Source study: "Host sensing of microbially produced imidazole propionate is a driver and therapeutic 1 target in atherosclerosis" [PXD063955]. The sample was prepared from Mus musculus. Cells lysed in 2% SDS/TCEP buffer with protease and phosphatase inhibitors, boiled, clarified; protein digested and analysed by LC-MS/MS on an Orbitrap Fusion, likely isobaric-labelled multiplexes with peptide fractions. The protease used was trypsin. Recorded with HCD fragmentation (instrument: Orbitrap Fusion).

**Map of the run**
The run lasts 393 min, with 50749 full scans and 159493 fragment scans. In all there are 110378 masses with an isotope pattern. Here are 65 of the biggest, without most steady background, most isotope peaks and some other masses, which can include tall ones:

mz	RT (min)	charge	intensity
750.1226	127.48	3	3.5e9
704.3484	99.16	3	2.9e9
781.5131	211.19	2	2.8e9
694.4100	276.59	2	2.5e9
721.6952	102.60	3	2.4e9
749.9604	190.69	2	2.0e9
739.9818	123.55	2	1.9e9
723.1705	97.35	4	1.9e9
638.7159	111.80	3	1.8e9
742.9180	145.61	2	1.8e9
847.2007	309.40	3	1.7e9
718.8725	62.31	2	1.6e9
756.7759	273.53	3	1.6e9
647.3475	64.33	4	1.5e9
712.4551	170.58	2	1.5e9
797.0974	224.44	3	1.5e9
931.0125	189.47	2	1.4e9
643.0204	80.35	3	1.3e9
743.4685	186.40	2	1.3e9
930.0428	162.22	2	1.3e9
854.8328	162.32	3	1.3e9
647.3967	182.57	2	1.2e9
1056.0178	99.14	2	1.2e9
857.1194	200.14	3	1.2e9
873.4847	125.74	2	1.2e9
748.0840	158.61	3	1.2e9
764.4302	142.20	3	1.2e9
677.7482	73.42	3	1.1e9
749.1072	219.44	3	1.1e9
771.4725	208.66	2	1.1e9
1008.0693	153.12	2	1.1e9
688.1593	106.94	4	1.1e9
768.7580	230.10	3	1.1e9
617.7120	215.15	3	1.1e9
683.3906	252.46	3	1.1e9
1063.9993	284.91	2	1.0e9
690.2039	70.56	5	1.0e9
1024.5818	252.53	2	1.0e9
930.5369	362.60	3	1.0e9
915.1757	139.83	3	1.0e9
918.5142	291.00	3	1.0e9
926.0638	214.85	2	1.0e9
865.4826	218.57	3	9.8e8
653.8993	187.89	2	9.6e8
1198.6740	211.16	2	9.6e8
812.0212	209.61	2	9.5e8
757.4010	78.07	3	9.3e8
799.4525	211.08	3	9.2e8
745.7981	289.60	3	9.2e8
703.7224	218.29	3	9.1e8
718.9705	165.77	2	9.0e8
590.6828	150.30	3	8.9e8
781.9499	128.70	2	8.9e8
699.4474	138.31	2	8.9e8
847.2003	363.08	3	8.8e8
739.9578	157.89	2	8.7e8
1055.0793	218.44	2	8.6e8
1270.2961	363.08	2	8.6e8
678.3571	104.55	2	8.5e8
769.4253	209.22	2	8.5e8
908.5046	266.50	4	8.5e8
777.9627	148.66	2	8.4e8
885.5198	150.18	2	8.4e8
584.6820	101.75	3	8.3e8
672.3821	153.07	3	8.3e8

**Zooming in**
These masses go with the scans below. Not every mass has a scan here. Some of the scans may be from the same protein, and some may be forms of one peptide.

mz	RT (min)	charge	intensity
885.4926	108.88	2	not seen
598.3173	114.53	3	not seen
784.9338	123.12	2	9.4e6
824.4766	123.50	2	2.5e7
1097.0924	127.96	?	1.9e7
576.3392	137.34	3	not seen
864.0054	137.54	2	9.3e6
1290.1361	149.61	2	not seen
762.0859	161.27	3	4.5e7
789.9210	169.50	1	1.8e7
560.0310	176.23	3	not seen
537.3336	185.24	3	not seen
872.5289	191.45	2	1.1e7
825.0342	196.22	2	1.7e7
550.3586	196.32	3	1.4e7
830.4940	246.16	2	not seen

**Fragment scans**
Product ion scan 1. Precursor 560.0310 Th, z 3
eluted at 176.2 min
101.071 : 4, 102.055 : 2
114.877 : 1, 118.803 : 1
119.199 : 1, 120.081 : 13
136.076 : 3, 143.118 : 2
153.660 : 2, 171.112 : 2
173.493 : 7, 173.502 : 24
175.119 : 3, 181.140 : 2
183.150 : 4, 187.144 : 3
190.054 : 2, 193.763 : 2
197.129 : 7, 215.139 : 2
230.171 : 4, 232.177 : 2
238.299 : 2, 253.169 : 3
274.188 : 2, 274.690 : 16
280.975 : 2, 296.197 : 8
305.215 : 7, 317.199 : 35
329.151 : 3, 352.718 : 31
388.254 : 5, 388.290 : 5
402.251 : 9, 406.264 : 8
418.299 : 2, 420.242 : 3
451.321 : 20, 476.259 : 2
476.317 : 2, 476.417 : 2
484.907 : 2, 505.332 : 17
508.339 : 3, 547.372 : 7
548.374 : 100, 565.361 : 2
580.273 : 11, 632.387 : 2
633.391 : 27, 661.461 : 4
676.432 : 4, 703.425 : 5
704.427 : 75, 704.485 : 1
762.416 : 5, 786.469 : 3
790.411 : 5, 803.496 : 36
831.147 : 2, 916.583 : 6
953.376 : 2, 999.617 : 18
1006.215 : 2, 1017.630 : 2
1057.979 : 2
Peak annotations: 451.32 y1 +K[TMTpro], 548.37 y2 +P, 274.69 y2^2, 661.46 y3 +I, 406.26 b1 +[TMTpro]-T, 505.33 b2 +V, 633.39 b3 +Q, 704.43 b4 +A, 803.50 b5 +V, 916.58 b6 +L, 1017.63 b7 +T, 786.47 b5-17, 999.62 b7-18, 676.43 a4, 143.12 int(AV-28), 171.11 int(AV), 187.14 int(LT-28), 197.13 int(LT-18), 215.14 int(LT), 101.07 imm(Q), 305.22 whole tag
Leading candidate: [TMTpro]-TVQAVLTIPK[TMTpro]
Confidence in the match: 0.99
From: Pigment epithelium-derived factor (SERPINF1, Q95121, Bos taurus), a common contaminant

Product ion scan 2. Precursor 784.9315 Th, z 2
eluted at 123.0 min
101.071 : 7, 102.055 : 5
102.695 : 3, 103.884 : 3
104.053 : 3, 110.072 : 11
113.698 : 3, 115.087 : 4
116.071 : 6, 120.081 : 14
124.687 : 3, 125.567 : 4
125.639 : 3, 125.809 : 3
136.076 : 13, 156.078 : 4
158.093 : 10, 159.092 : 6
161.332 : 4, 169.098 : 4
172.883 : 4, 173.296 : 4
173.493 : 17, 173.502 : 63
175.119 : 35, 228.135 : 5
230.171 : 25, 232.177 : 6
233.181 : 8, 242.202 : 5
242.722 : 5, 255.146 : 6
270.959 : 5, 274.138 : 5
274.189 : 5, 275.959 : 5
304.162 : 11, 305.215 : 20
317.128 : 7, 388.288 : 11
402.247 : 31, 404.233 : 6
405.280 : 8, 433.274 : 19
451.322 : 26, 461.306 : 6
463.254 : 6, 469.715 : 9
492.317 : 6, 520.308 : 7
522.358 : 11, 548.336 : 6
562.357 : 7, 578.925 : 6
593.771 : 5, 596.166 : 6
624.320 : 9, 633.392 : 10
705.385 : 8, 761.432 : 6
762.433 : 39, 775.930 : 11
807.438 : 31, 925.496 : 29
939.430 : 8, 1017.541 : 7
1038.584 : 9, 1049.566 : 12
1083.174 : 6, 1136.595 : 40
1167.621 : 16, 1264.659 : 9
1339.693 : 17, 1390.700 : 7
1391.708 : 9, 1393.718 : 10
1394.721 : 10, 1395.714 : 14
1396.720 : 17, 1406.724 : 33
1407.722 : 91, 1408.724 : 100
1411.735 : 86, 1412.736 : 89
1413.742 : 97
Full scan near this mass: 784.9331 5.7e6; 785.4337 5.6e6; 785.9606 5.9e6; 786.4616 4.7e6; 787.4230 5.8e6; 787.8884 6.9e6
Peak annotations: 175.12 y1 +R, 274.19 y2 +V, 402.25 y3 +Q, 807.44 y6 +YLE, 1049.57 y8 +LE, 1136.60 y9 +S, 433.27 b1 +[TMTpro]-Q, 520.31 b2 +S, 633.39 b3 +L, 762.43 b4 +E, 925.50 b5 +Y, 1038.58 b6 +L, 1167.62 b7 +E, 158.09 y1-17, 405.28 a1, 492.32 a2, 775.93 precursor-18^2, 101.07 imm(Q), 102.06 imm(E), 136.08 imm(Y), 305.22 whole tag
Leading candidate: [TMTpro]-QSLEYLEQVR
Confidence in the match: 0.99
From: GTP-binding protein 4 (Gtpbp4, Q99ME9)

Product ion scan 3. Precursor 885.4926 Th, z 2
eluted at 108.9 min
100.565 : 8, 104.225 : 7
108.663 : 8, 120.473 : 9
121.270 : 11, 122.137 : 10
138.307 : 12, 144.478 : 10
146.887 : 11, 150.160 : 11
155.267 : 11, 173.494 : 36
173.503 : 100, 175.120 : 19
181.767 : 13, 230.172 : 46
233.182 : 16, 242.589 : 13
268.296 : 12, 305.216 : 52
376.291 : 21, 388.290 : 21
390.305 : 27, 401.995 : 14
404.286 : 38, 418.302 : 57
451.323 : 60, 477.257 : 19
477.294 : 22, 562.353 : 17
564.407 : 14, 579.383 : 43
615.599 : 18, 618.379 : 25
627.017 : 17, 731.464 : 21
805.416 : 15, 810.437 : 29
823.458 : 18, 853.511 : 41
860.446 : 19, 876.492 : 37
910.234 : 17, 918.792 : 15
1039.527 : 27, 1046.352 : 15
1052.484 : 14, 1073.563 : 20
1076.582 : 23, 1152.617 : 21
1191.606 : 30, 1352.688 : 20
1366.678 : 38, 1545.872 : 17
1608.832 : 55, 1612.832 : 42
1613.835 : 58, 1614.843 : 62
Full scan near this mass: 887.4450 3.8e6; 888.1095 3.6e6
Peak annotations: 451.32 y1 +K[TMTpro], 579.38 y2 +Q, 823.46 y4 +ED, 1039.53 y6 +SE, 1152.62 y7 +L, 1352.69 y9 +AE, 418.30 b1 +[TMTpro]-I, 618.38 b3 +AE, 731.46 b4 +L, 1076.58 b7 +SEE, 1191.61 b8 +D, 562.35 y2-17, 390.31 a1, 876.49 precursor-18^2, 305.22 whole tag
Leading candidate: [TMTpro]-IAELSEEDQK[TMTpro]
Confidence in the match: 0.99
From: GTP-binding protein 4 (Gtpbp4, Q99ME9)

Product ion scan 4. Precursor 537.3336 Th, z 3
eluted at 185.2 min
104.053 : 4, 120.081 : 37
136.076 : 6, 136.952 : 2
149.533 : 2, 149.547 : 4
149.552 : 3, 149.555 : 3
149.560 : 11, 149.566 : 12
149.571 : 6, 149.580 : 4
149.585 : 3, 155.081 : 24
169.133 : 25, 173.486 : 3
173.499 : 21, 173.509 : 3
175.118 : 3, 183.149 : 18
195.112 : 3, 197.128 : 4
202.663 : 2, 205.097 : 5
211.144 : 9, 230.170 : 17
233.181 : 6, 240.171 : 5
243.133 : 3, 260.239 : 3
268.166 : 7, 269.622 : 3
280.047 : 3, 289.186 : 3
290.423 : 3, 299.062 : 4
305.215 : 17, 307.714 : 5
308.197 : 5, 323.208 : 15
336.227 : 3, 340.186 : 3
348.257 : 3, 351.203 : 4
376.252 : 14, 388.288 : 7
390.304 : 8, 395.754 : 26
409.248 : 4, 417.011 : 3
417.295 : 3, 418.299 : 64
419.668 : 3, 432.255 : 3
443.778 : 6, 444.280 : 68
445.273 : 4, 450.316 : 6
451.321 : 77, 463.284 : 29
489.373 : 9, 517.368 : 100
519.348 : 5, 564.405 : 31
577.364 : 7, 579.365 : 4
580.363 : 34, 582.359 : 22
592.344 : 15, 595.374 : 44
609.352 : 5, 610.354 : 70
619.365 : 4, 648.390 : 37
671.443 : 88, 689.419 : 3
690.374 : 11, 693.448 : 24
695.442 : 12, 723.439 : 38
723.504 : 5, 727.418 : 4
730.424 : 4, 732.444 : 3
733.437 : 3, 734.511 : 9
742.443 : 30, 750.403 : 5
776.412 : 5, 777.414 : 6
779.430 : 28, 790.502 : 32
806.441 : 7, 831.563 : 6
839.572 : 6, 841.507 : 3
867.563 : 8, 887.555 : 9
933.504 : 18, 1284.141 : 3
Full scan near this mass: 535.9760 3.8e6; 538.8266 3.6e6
Peak annotations: 451.32 y1 +K[TMTpro], 580.36 y2 +E, 693.45 y3 +L, 790.50 y4 +P, 395.75 y4^2, 887.56 y5 +P, 444.28 y5^2, 376.25 b1 +[TMTpro]-A, 463.28 b2 +S, 610.35 b3 +F, 723.44 b4 +I, 445.27 b2-18, 592.34 b3-18, 348.26 a1, 582.36 a3, 695.44 a4, 308.20 int(IPP), 340.19 int(PLE), 120.08 imm(F), 305.22 whole tag
Leading candidate: [TMTpro]-ASFIPPLEK[TMTpro]
Confidence in the match: 0.98
From: Pigment epithelium-derived factor (SERPINF1, Q95121, Bos taurus), a common contaminant

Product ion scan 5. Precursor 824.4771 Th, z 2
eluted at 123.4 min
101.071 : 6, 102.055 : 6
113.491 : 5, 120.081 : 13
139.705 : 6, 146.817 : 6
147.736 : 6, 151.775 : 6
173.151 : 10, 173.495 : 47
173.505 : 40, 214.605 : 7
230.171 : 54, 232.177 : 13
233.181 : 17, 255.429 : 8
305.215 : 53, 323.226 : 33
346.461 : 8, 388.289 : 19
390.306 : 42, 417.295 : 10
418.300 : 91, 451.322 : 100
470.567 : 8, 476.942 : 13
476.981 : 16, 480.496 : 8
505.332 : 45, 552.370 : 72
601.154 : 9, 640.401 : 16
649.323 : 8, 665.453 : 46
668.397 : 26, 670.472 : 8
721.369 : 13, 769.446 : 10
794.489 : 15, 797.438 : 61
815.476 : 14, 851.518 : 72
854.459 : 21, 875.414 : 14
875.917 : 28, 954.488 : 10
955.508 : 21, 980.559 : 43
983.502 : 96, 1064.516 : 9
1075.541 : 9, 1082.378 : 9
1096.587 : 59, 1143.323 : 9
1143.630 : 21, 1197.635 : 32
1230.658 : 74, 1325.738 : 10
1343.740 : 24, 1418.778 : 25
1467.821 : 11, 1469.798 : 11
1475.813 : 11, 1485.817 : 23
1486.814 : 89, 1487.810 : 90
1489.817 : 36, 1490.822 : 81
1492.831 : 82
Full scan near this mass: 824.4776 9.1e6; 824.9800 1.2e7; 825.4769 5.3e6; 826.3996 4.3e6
Peak annotations: 451.32 y1 +K[TMTpro], 552.37 y2 +T, 665.45 y3 +L, 794.49 y4 +E, 851.52 y5 +G, 980.56 y6 +E, 1143.63 y7 +Y, 1230.66 y8 +S, 418.30 b1 +[TMTpro]-L, 505.33 b2 +S, 668.40 b3 +Y, 797.44 b4 +E, 854.46 b5 +G, 983.50 b6 +E, 1096.59 b7 +L, 1197.64 b8 +T, 390.31 a1, 640.40 a3, 769.45 a4, 955.51 a6, 815.48 precursor-18^2, 102.06 imm(E), 305.22 whole tag
Leading candidate: [TMTpro]-LSYEGELTK[TMTpro]
Confidence in the match: 0.99
From: Pigment epithelium-derived factor (SERPINF1, Q95121, Bos taurus), a common contaminant

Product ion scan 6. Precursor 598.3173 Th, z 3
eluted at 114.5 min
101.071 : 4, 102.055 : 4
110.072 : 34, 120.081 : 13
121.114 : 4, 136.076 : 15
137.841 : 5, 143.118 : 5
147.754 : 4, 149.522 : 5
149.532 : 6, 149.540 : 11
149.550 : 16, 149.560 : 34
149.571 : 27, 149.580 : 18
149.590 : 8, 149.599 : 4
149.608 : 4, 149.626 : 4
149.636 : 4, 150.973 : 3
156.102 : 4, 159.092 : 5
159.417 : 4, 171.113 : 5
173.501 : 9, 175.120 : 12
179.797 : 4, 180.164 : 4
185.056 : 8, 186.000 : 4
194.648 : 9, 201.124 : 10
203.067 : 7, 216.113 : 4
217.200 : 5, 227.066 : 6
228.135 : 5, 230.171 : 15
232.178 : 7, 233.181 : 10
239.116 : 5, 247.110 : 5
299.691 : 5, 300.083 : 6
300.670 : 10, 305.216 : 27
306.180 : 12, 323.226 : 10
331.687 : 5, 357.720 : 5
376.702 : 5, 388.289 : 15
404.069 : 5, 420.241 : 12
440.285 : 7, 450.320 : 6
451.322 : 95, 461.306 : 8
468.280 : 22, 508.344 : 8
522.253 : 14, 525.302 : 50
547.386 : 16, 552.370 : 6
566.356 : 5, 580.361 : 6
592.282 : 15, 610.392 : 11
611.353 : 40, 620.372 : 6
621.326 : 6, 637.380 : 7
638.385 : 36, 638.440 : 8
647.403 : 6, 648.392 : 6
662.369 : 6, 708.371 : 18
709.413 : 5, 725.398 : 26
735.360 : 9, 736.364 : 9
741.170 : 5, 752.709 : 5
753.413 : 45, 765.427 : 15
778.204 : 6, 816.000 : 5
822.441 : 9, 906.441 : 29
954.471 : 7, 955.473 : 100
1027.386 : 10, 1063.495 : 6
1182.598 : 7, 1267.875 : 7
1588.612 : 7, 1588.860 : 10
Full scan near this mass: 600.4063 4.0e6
Peak annotations: 451.32 y1 +K[TMTpro], 611.35 y2 +C[Carbamidomethyl], 306.18 y2^2, 725.40 y3 +N, 468.28 b1 +[TMTpro]-Y, 525.30 b2 +G, 638.39 b3 +L, 753.41 b4 +D, 955.47 b6 +SD, 1182.60 b8 +LN, 708.37 y3-17, 620.37 b3-18, 822.44 b5-18, 440.29 a1, 610.39 a3, 143.12 int(GL-28), 171.11 int(GL), 185.06 int(DS-18), 203.07 int(DS), 228.14 int(LN), 136.08 imm(Y), 305.22 whole tag
Leading candidate: [TMTpro]-YGLDSDLNC[Carbamidomethyl]K[TMTpro]
Confidence in the match: 0.99
From: Pigment epithelium-derived factor (SERPINF1, Q95121, Bos taurus), a common contaminant

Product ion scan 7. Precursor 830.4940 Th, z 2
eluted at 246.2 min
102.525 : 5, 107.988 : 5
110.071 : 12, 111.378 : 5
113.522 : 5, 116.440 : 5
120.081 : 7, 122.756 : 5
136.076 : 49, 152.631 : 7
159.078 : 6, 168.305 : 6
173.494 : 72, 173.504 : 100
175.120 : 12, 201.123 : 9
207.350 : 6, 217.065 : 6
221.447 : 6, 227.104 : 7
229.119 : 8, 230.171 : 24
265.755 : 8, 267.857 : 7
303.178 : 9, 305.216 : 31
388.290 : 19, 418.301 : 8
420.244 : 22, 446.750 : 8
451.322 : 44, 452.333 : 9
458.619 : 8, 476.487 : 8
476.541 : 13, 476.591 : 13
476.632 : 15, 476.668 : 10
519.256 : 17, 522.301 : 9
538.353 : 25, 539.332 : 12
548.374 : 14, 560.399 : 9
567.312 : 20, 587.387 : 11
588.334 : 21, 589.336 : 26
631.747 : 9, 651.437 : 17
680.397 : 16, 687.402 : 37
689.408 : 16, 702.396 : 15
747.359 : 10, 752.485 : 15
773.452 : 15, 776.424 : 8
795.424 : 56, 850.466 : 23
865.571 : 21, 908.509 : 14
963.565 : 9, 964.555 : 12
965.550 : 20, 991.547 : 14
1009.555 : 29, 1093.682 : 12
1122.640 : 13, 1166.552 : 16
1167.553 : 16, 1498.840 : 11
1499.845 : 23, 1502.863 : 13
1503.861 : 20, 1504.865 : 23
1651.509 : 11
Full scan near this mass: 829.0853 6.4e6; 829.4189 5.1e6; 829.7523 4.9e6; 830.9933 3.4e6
Peak annotations: 451.32 y1 +K[TMTpro], 538.35 y2 +S, 651.44 y3 +L, 752.49 y4 +T, 865.57 y5 +L, 1093.68 y7 +ID, 420.24 b1 +[TMTpro]-D, 567.31 b2 +F, 680.40 b3 +I, 795.42 b4 +D, 908.51 b5 +L, 1009.56 b6 +T, 1122.64 b7 +L, 963.57 y6-17, 991.55 b6-18, 120.08 imm(F), 305.22 whole tag
Leading candidate: [TMTpro]-DFIDLTLSK[TMTpro]
Confidence in the match: 0.99
From: GTP-binding protein 4 (Gtpbp4, Q99ME9)

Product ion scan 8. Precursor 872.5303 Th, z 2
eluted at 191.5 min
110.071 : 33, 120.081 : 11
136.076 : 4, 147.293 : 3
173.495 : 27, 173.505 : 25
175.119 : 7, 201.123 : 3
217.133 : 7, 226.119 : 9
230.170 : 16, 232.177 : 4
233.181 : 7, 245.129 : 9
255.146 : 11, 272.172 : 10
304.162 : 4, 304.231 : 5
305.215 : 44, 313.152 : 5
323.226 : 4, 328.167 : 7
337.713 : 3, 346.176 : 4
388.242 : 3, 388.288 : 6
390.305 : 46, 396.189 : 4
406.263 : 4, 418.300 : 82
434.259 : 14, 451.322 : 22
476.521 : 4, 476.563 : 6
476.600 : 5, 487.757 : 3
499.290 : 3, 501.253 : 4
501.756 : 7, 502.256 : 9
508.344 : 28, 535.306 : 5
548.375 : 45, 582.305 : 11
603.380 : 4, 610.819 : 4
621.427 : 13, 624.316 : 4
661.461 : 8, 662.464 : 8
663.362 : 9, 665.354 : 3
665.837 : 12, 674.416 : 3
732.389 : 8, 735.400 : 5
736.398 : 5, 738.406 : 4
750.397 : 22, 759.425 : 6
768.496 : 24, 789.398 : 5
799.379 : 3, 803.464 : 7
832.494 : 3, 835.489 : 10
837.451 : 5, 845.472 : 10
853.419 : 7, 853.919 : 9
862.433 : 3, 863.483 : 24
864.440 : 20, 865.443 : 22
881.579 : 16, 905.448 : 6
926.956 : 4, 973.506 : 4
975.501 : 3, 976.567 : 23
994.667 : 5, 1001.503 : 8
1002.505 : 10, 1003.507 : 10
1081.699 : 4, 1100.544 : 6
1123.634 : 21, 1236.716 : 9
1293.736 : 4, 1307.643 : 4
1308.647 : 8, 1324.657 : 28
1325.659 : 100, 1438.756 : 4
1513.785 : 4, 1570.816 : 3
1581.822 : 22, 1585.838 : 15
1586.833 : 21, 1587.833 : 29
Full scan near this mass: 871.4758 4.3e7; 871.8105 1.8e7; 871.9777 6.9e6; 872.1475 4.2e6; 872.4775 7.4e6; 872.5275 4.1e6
Peak annotations: 451.32 y1 +K[TMTpro], 508.34 y2 +G, 621.43 y3 +I, 768.50 y4 +F, 881.58 y5 +L, 994.67 y6 +L, 406.26 b1 +[TMTpro]-T, 750.40 b5, 863.48 b6 +L, 976.57 b7 +L, 1123.63 b8 +F, 1236.72 b9 +I, 1293.74 b10 +G, 603.38 y9-18^2, 732.39 b5-18, 845.47 b6-18, 835.49 a6, 120.08 imm(F), 305.22 whole tag
Leading candidate: [TMTpro]-TDTGALLFIGK[TMTpro]
Confidence in the match: 0.99
From: Pigment epithelium-derived factor (SERPINF1, Q95121, Bos taurus), a common contaminant

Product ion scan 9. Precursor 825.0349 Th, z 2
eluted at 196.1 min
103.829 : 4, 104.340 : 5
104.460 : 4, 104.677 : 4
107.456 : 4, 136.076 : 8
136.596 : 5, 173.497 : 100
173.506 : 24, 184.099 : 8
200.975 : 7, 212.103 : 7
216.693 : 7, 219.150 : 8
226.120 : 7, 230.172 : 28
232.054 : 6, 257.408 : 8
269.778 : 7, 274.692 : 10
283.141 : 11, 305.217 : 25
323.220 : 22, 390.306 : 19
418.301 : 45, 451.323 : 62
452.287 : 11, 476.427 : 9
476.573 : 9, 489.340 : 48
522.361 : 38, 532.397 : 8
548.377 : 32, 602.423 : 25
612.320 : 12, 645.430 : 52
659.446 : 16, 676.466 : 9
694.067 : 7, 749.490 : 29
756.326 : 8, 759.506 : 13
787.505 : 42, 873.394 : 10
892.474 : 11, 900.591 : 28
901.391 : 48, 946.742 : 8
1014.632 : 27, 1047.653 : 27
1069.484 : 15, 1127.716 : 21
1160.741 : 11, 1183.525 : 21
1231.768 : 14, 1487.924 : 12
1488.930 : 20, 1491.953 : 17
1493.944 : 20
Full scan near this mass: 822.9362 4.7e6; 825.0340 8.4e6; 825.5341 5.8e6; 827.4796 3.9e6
Peak annotations: 451.32 y1 +K[TMTpro], 522.36 y2 +A, 749.49 y4 +NI, 1047.65 y7 +GQI, 1160.74 y8 +L, 1231.77 y9 +A, 418.30 b1 +[TMTpro]-L, 489.34 b2 +A, 602.42 b3 +L, 659.45 b4 +G, 787.51 b5 +Q, 900.59 b6 +I, 1014.63 b7 +N, 1127.72 b8 +I, 390.31 a1, 759.51 a5, 305.22 whole tag
Leading candidate: [TMTpro]-LALGQINIAK[TMTpro]
Confidence in the match: 0.99
From: GTP-binding protein 4 (Gtpbp4, Q99ME9)
Apparently also in the isolation window: [TMTpro]-FC[Carbamidomethyl]C[Carbamidomethyl]EPAGGLTSLTEPPK[TMTpro] (3+), giving 548.38 y2, 612.32 b2, 645.43 y3, 901.39 b4, 1069.48 b6, 1183.53 b8

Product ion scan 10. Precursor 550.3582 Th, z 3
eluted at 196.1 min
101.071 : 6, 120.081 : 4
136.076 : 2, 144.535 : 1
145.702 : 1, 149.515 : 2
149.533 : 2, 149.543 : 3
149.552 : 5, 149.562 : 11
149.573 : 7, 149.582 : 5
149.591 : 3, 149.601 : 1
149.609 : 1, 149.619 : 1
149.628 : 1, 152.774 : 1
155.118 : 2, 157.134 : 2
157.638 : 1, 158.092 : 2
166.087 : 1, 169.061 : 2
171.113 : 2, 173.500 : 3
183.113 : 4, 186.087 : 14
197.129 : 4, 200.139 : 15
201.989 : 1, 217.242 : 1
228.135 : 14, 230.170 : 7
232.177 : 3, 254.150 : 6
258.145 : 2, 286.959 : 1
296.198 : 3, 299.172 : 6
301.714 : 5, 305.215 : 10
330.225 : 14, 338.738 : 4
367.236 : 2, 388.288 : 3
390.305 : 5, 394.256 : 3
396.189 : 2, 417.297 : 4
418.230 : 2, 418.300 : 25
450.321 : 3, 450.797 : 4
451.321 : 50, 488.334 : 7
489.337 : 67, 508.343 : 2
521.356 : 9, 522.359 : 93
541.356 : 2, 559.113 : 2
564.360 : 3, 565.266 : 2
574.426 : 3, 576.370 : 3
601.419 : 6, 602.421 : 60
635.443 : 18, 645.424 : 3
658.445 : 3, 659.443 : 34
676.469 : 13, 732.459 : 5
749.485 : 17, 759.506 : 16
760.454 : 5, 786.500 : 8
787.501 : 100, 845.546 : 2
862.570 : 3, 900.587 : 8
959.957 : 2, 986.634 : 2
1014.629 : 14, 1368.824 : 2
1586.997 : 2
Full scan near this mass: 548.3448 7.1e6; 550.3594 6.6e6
The same neutral mass as scan 9, at another charge and at about the same time. Shared peaks include scan 9's b3, b4, b5, b6, b7, y1, y2 and y4.
Peak annotations: 451.32 y1 +K[TMTpro], 522.36 y2 +A, 635.44 y3 +I, 749.49 y4 +N, 862.57 y5 +I, 418.30 b1 +[TMTpro]-L, 489.34 b2 +A, 602.42 b3 +L, 659.44 b4 +G, 787.50 b5 +Q, 900.59 b6 +I, 1014.63 b7 +N, 732.46 y4-17, 845.55 y5-17, 390.31 a1, 574.43 a3, 759.51 a5, 986.63 a7, 158.09 int(GQ-28), 171.11 int(LG), 186.09 int(GQ), 200.14 int(IN-28), 228.14 int(IN), 299.17 int(LGQ), 101.07 imm(Q), 305.22 whole tag
Leading candidate: [TMTpro]-LALGQINIAK[TMTpro]
Confidence in the match: 0.99
From: GTP-binding protein 4 (Gtpbp4, Q99ME9)

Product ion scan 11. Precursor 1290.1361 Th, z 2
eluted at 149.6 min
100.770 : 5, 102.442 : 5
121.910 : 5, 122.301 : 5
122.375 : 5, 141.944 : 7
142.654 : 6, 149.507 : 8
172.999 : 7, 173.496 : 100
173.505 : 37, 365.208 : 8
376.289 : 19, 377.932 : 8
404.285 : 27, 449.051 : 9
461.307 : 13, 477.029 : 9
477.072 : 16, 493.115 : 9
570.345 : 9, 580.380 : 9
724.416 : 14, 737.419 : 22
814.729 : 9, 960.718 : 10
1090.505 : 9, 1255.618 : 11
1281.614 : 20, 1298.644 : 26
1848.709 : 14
Peak annotations: 570.35 y5, 724.42 y7 +PG, 1298.64 y14, 404.29 b1 +[TMTpro]-V, 461.31 b2 +G, 737.42 b4 +FE, 1281.61 b8, 376.29 a1, 580.38 a3
Leading candidate: [TMTpro]-VGFEWNEDGAGTNSSPGVQPAR
Confidence in the match: 0.90
From: Pigment epithelium-derived factor (SERPINF1, Q95121, Bos taurus), a common contaminant

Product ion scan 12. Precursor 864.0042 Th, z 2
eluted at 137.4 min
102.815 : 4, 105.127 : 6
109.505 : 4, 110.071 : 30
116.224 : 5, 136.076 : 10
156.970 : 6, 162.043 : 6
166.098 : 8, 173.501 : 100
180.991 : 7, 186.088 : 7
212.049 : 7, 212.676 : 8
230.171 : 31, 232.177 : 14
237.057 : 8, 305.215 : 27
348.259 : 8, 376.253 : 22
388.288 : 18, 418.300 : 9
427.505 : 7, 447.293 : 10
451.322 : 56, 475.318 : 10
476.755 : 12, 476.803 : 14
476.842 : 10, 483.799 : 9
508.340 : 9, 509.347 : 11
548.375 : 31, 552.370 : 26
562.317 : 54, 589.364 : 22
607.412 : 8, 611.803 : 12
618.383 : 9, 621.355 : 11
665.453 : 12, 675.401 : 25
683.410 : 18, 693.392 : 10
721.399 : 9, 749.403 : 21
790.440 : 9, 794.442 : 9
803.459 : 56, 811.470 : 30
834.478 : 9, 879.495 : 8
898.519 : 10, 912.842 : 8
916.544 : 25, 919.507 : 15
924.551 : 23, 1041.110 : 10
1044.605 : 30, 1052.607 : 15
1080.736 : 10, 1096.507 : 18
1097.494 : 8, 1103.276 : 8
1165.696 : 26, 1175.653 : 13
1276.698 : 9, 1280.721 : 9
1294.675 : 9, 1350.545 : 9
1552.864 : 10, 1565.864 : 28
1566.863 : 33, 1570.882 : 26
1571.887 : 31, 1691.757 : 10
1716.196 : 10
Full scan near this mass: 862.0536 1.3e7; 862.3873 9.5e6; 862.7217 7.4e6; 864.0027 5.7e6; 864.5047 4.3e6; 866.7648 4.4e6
Peak annotations: 451.32 y1 +K[TMTpro], 552.37 y2 +T, 683.41 y3 +M, 811.47 y4 +Q, 924.55 y5 +I, 1052.61 y6 +Q, 1165.70 y7 +L, 1280.72 y8 +D, 376.25 b1 +[TMTpro]-A, 447.29 b2 +A, 562.32 b3 +D, 675.40 b4 +L, 803.46 b5 +Q, 916.54 b6 +I, 1044.61 b7 +Q, 1175.65 b8 +M, 1276.70 b9 +T, 794.44 y4-17, 348.26 a1, 305.22 whole tag
Leading candidate: [TMTpro]-AADLQIQMTK[TMTpro]
Confidence in the match: 0.99
From: Branched-chain-amino-acid aminotransferase, mitochondrial (Bcat2, O35855)

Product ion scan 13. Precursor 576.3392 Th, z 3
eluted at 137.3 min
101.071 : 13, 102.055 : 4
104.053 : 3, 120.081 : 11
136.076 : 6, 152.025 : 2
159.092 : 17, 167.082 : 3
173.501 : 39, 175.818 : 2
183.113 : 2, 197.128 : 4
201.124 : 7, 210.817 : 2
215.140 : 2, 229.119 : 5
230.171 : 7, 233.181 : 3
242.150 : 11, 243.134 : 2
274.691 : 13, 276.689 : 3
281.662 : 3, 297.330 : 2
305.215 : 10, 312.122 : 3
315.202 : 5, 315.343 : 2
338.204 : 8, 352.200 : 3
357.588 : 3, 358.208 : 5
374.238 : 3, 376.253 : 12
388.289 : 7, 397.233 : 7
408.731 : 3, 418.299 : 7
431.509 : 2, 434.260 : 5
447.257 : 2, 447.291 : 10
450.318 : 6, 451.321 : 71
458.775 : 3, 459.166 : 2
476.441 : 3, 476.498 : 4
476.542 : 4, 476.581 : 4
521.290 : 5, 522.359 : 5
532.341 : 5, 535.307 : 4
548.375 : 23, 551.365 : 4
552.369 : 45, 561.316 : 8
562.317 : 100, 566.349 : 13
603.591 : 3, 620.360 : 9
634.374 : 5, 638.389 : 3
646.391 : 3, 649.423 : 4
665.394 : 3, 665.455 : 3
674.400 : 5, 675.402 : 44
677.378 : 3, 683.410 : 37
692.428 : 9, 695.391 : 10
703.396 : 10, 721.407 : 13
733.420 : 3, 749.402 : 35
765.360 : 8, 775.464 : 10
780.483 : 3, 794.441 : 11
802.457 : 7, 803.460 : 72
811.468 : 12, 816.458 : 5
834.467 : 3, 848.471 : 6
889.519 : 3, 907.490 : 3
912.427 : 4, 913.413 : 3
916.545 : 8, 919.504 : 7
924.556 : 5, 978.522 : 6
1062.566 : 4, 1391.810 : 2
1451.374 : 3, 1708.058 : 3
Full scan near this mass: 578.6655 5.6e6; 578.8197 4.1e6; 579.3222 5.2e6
The same neutral mass as scan 12, at another charge and at about the same time. The peaks in common include scan 12's b4, b5, b6, y1, y2, y3, y4 and y5.
Peak annotations: 451.32 y1 +K[TMTpro], 552.37 y2 +T, 276.69 y2^2, 683.41 y3 +M, 811.47 y4 +Q, 924.56 y5 +I, 376.25 b1 +[TMTpro]-A, 447.29 b2 +A, 562.32 b3 +D, 675.40 b4 +L, 803.46 b5 +Q, 916.55 b6 +I, 665.39 y3-18, 794.44 y4-17, 397.23 y4-18^2, 775.46 a5, 201.12 int(DL-28), 229.12 int(DL), 242.15 int(LQ), 101.07 imm(Q), 104.05 imm(M), 305.22 whole tag
Leading candidate: [TMTpro]-AADLQIQMTK[TMTpro]
Confidence in the match: 0.99
From: Branched-chain-amino-acid aminotransferase, mitochondrial (Bcat2, O35855)

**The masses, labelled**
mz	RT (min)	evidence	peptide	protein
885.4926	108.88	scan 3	[TMTpro]-IAELSEEDQK[TMTpro]	Gtpbp4
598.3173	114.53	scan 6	[TMTpro]-YGLDSDLNC[Carbamidomethyl]K[TMTpro]	SERPINF1 of Bos taurus, a contaminant
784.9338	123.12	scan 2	[TMTpro]-QSLEYLEQVR	Gtpbp4
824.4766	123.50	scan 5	[TMTpro]-LSYEGELTK[TMTpro]	SERPINF1 of Bos taurus, a contaminant
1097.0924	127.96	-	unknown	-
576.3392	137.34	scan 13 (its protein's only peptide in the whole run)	[TMTpro]-AADLQIQMTK[TMTpro]	Bcat2 (rests on one peptide)
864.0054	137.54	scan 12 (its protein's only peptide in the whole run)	[TMTpro]-AADLQIQMTK[TMTpro]	Bcat2 (rests on one peptide)
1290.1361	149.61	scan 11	[TMTpro]-VGFEWNEDGAGTNSSPGVQPAR	SERPINF1 of Bos taurus, a contaminant
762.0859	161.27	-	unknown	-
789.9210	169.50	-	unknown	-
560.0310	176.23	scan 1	[TMTpro]-TVQAVLTIPK[TMTpro]	SERPINF1 of Bos taurus, a contaminant
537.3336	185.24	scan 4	[TMTpro]-ASFIPPLEK[TMTpro]	SERPINF1 of Bos taurus, a contaminant
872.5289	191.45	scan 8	[TMTpro]-TDTGALLFIGK[TMTpro]	SERPINF1 of Bos taurus, a contaminant
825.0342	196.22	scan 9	[TMTpro]-LALGQINIAK[TMTpro]	Gtpbp4
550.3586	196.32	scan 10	[TMTpro]-LALGQINIAK[TMTpro]	Gtpbp4
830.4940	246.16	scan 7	[TMTpro]-DFIDLTLSK[TMTpro]	Gtpbp4

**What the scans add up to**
- Scans 1, 4, 5, 6, 8 and 11: 6 peptides of Pigment epithelium-derived factor (SERPINF1, Q95121, Bos taurus), a common contaminant. These scans cover residues 150-158, 251-260, 305-314, 317-325, 358-379 and 399-409 of its 416 residues.
- Scans 2, 3, 7, 9 and 10: 4 peptides of GTP-binding protein 4 (Gtpbp4, Q99ME9). These scans cover residues 17-25, 94-103, 146-155 and 296-305 of its 634 residues.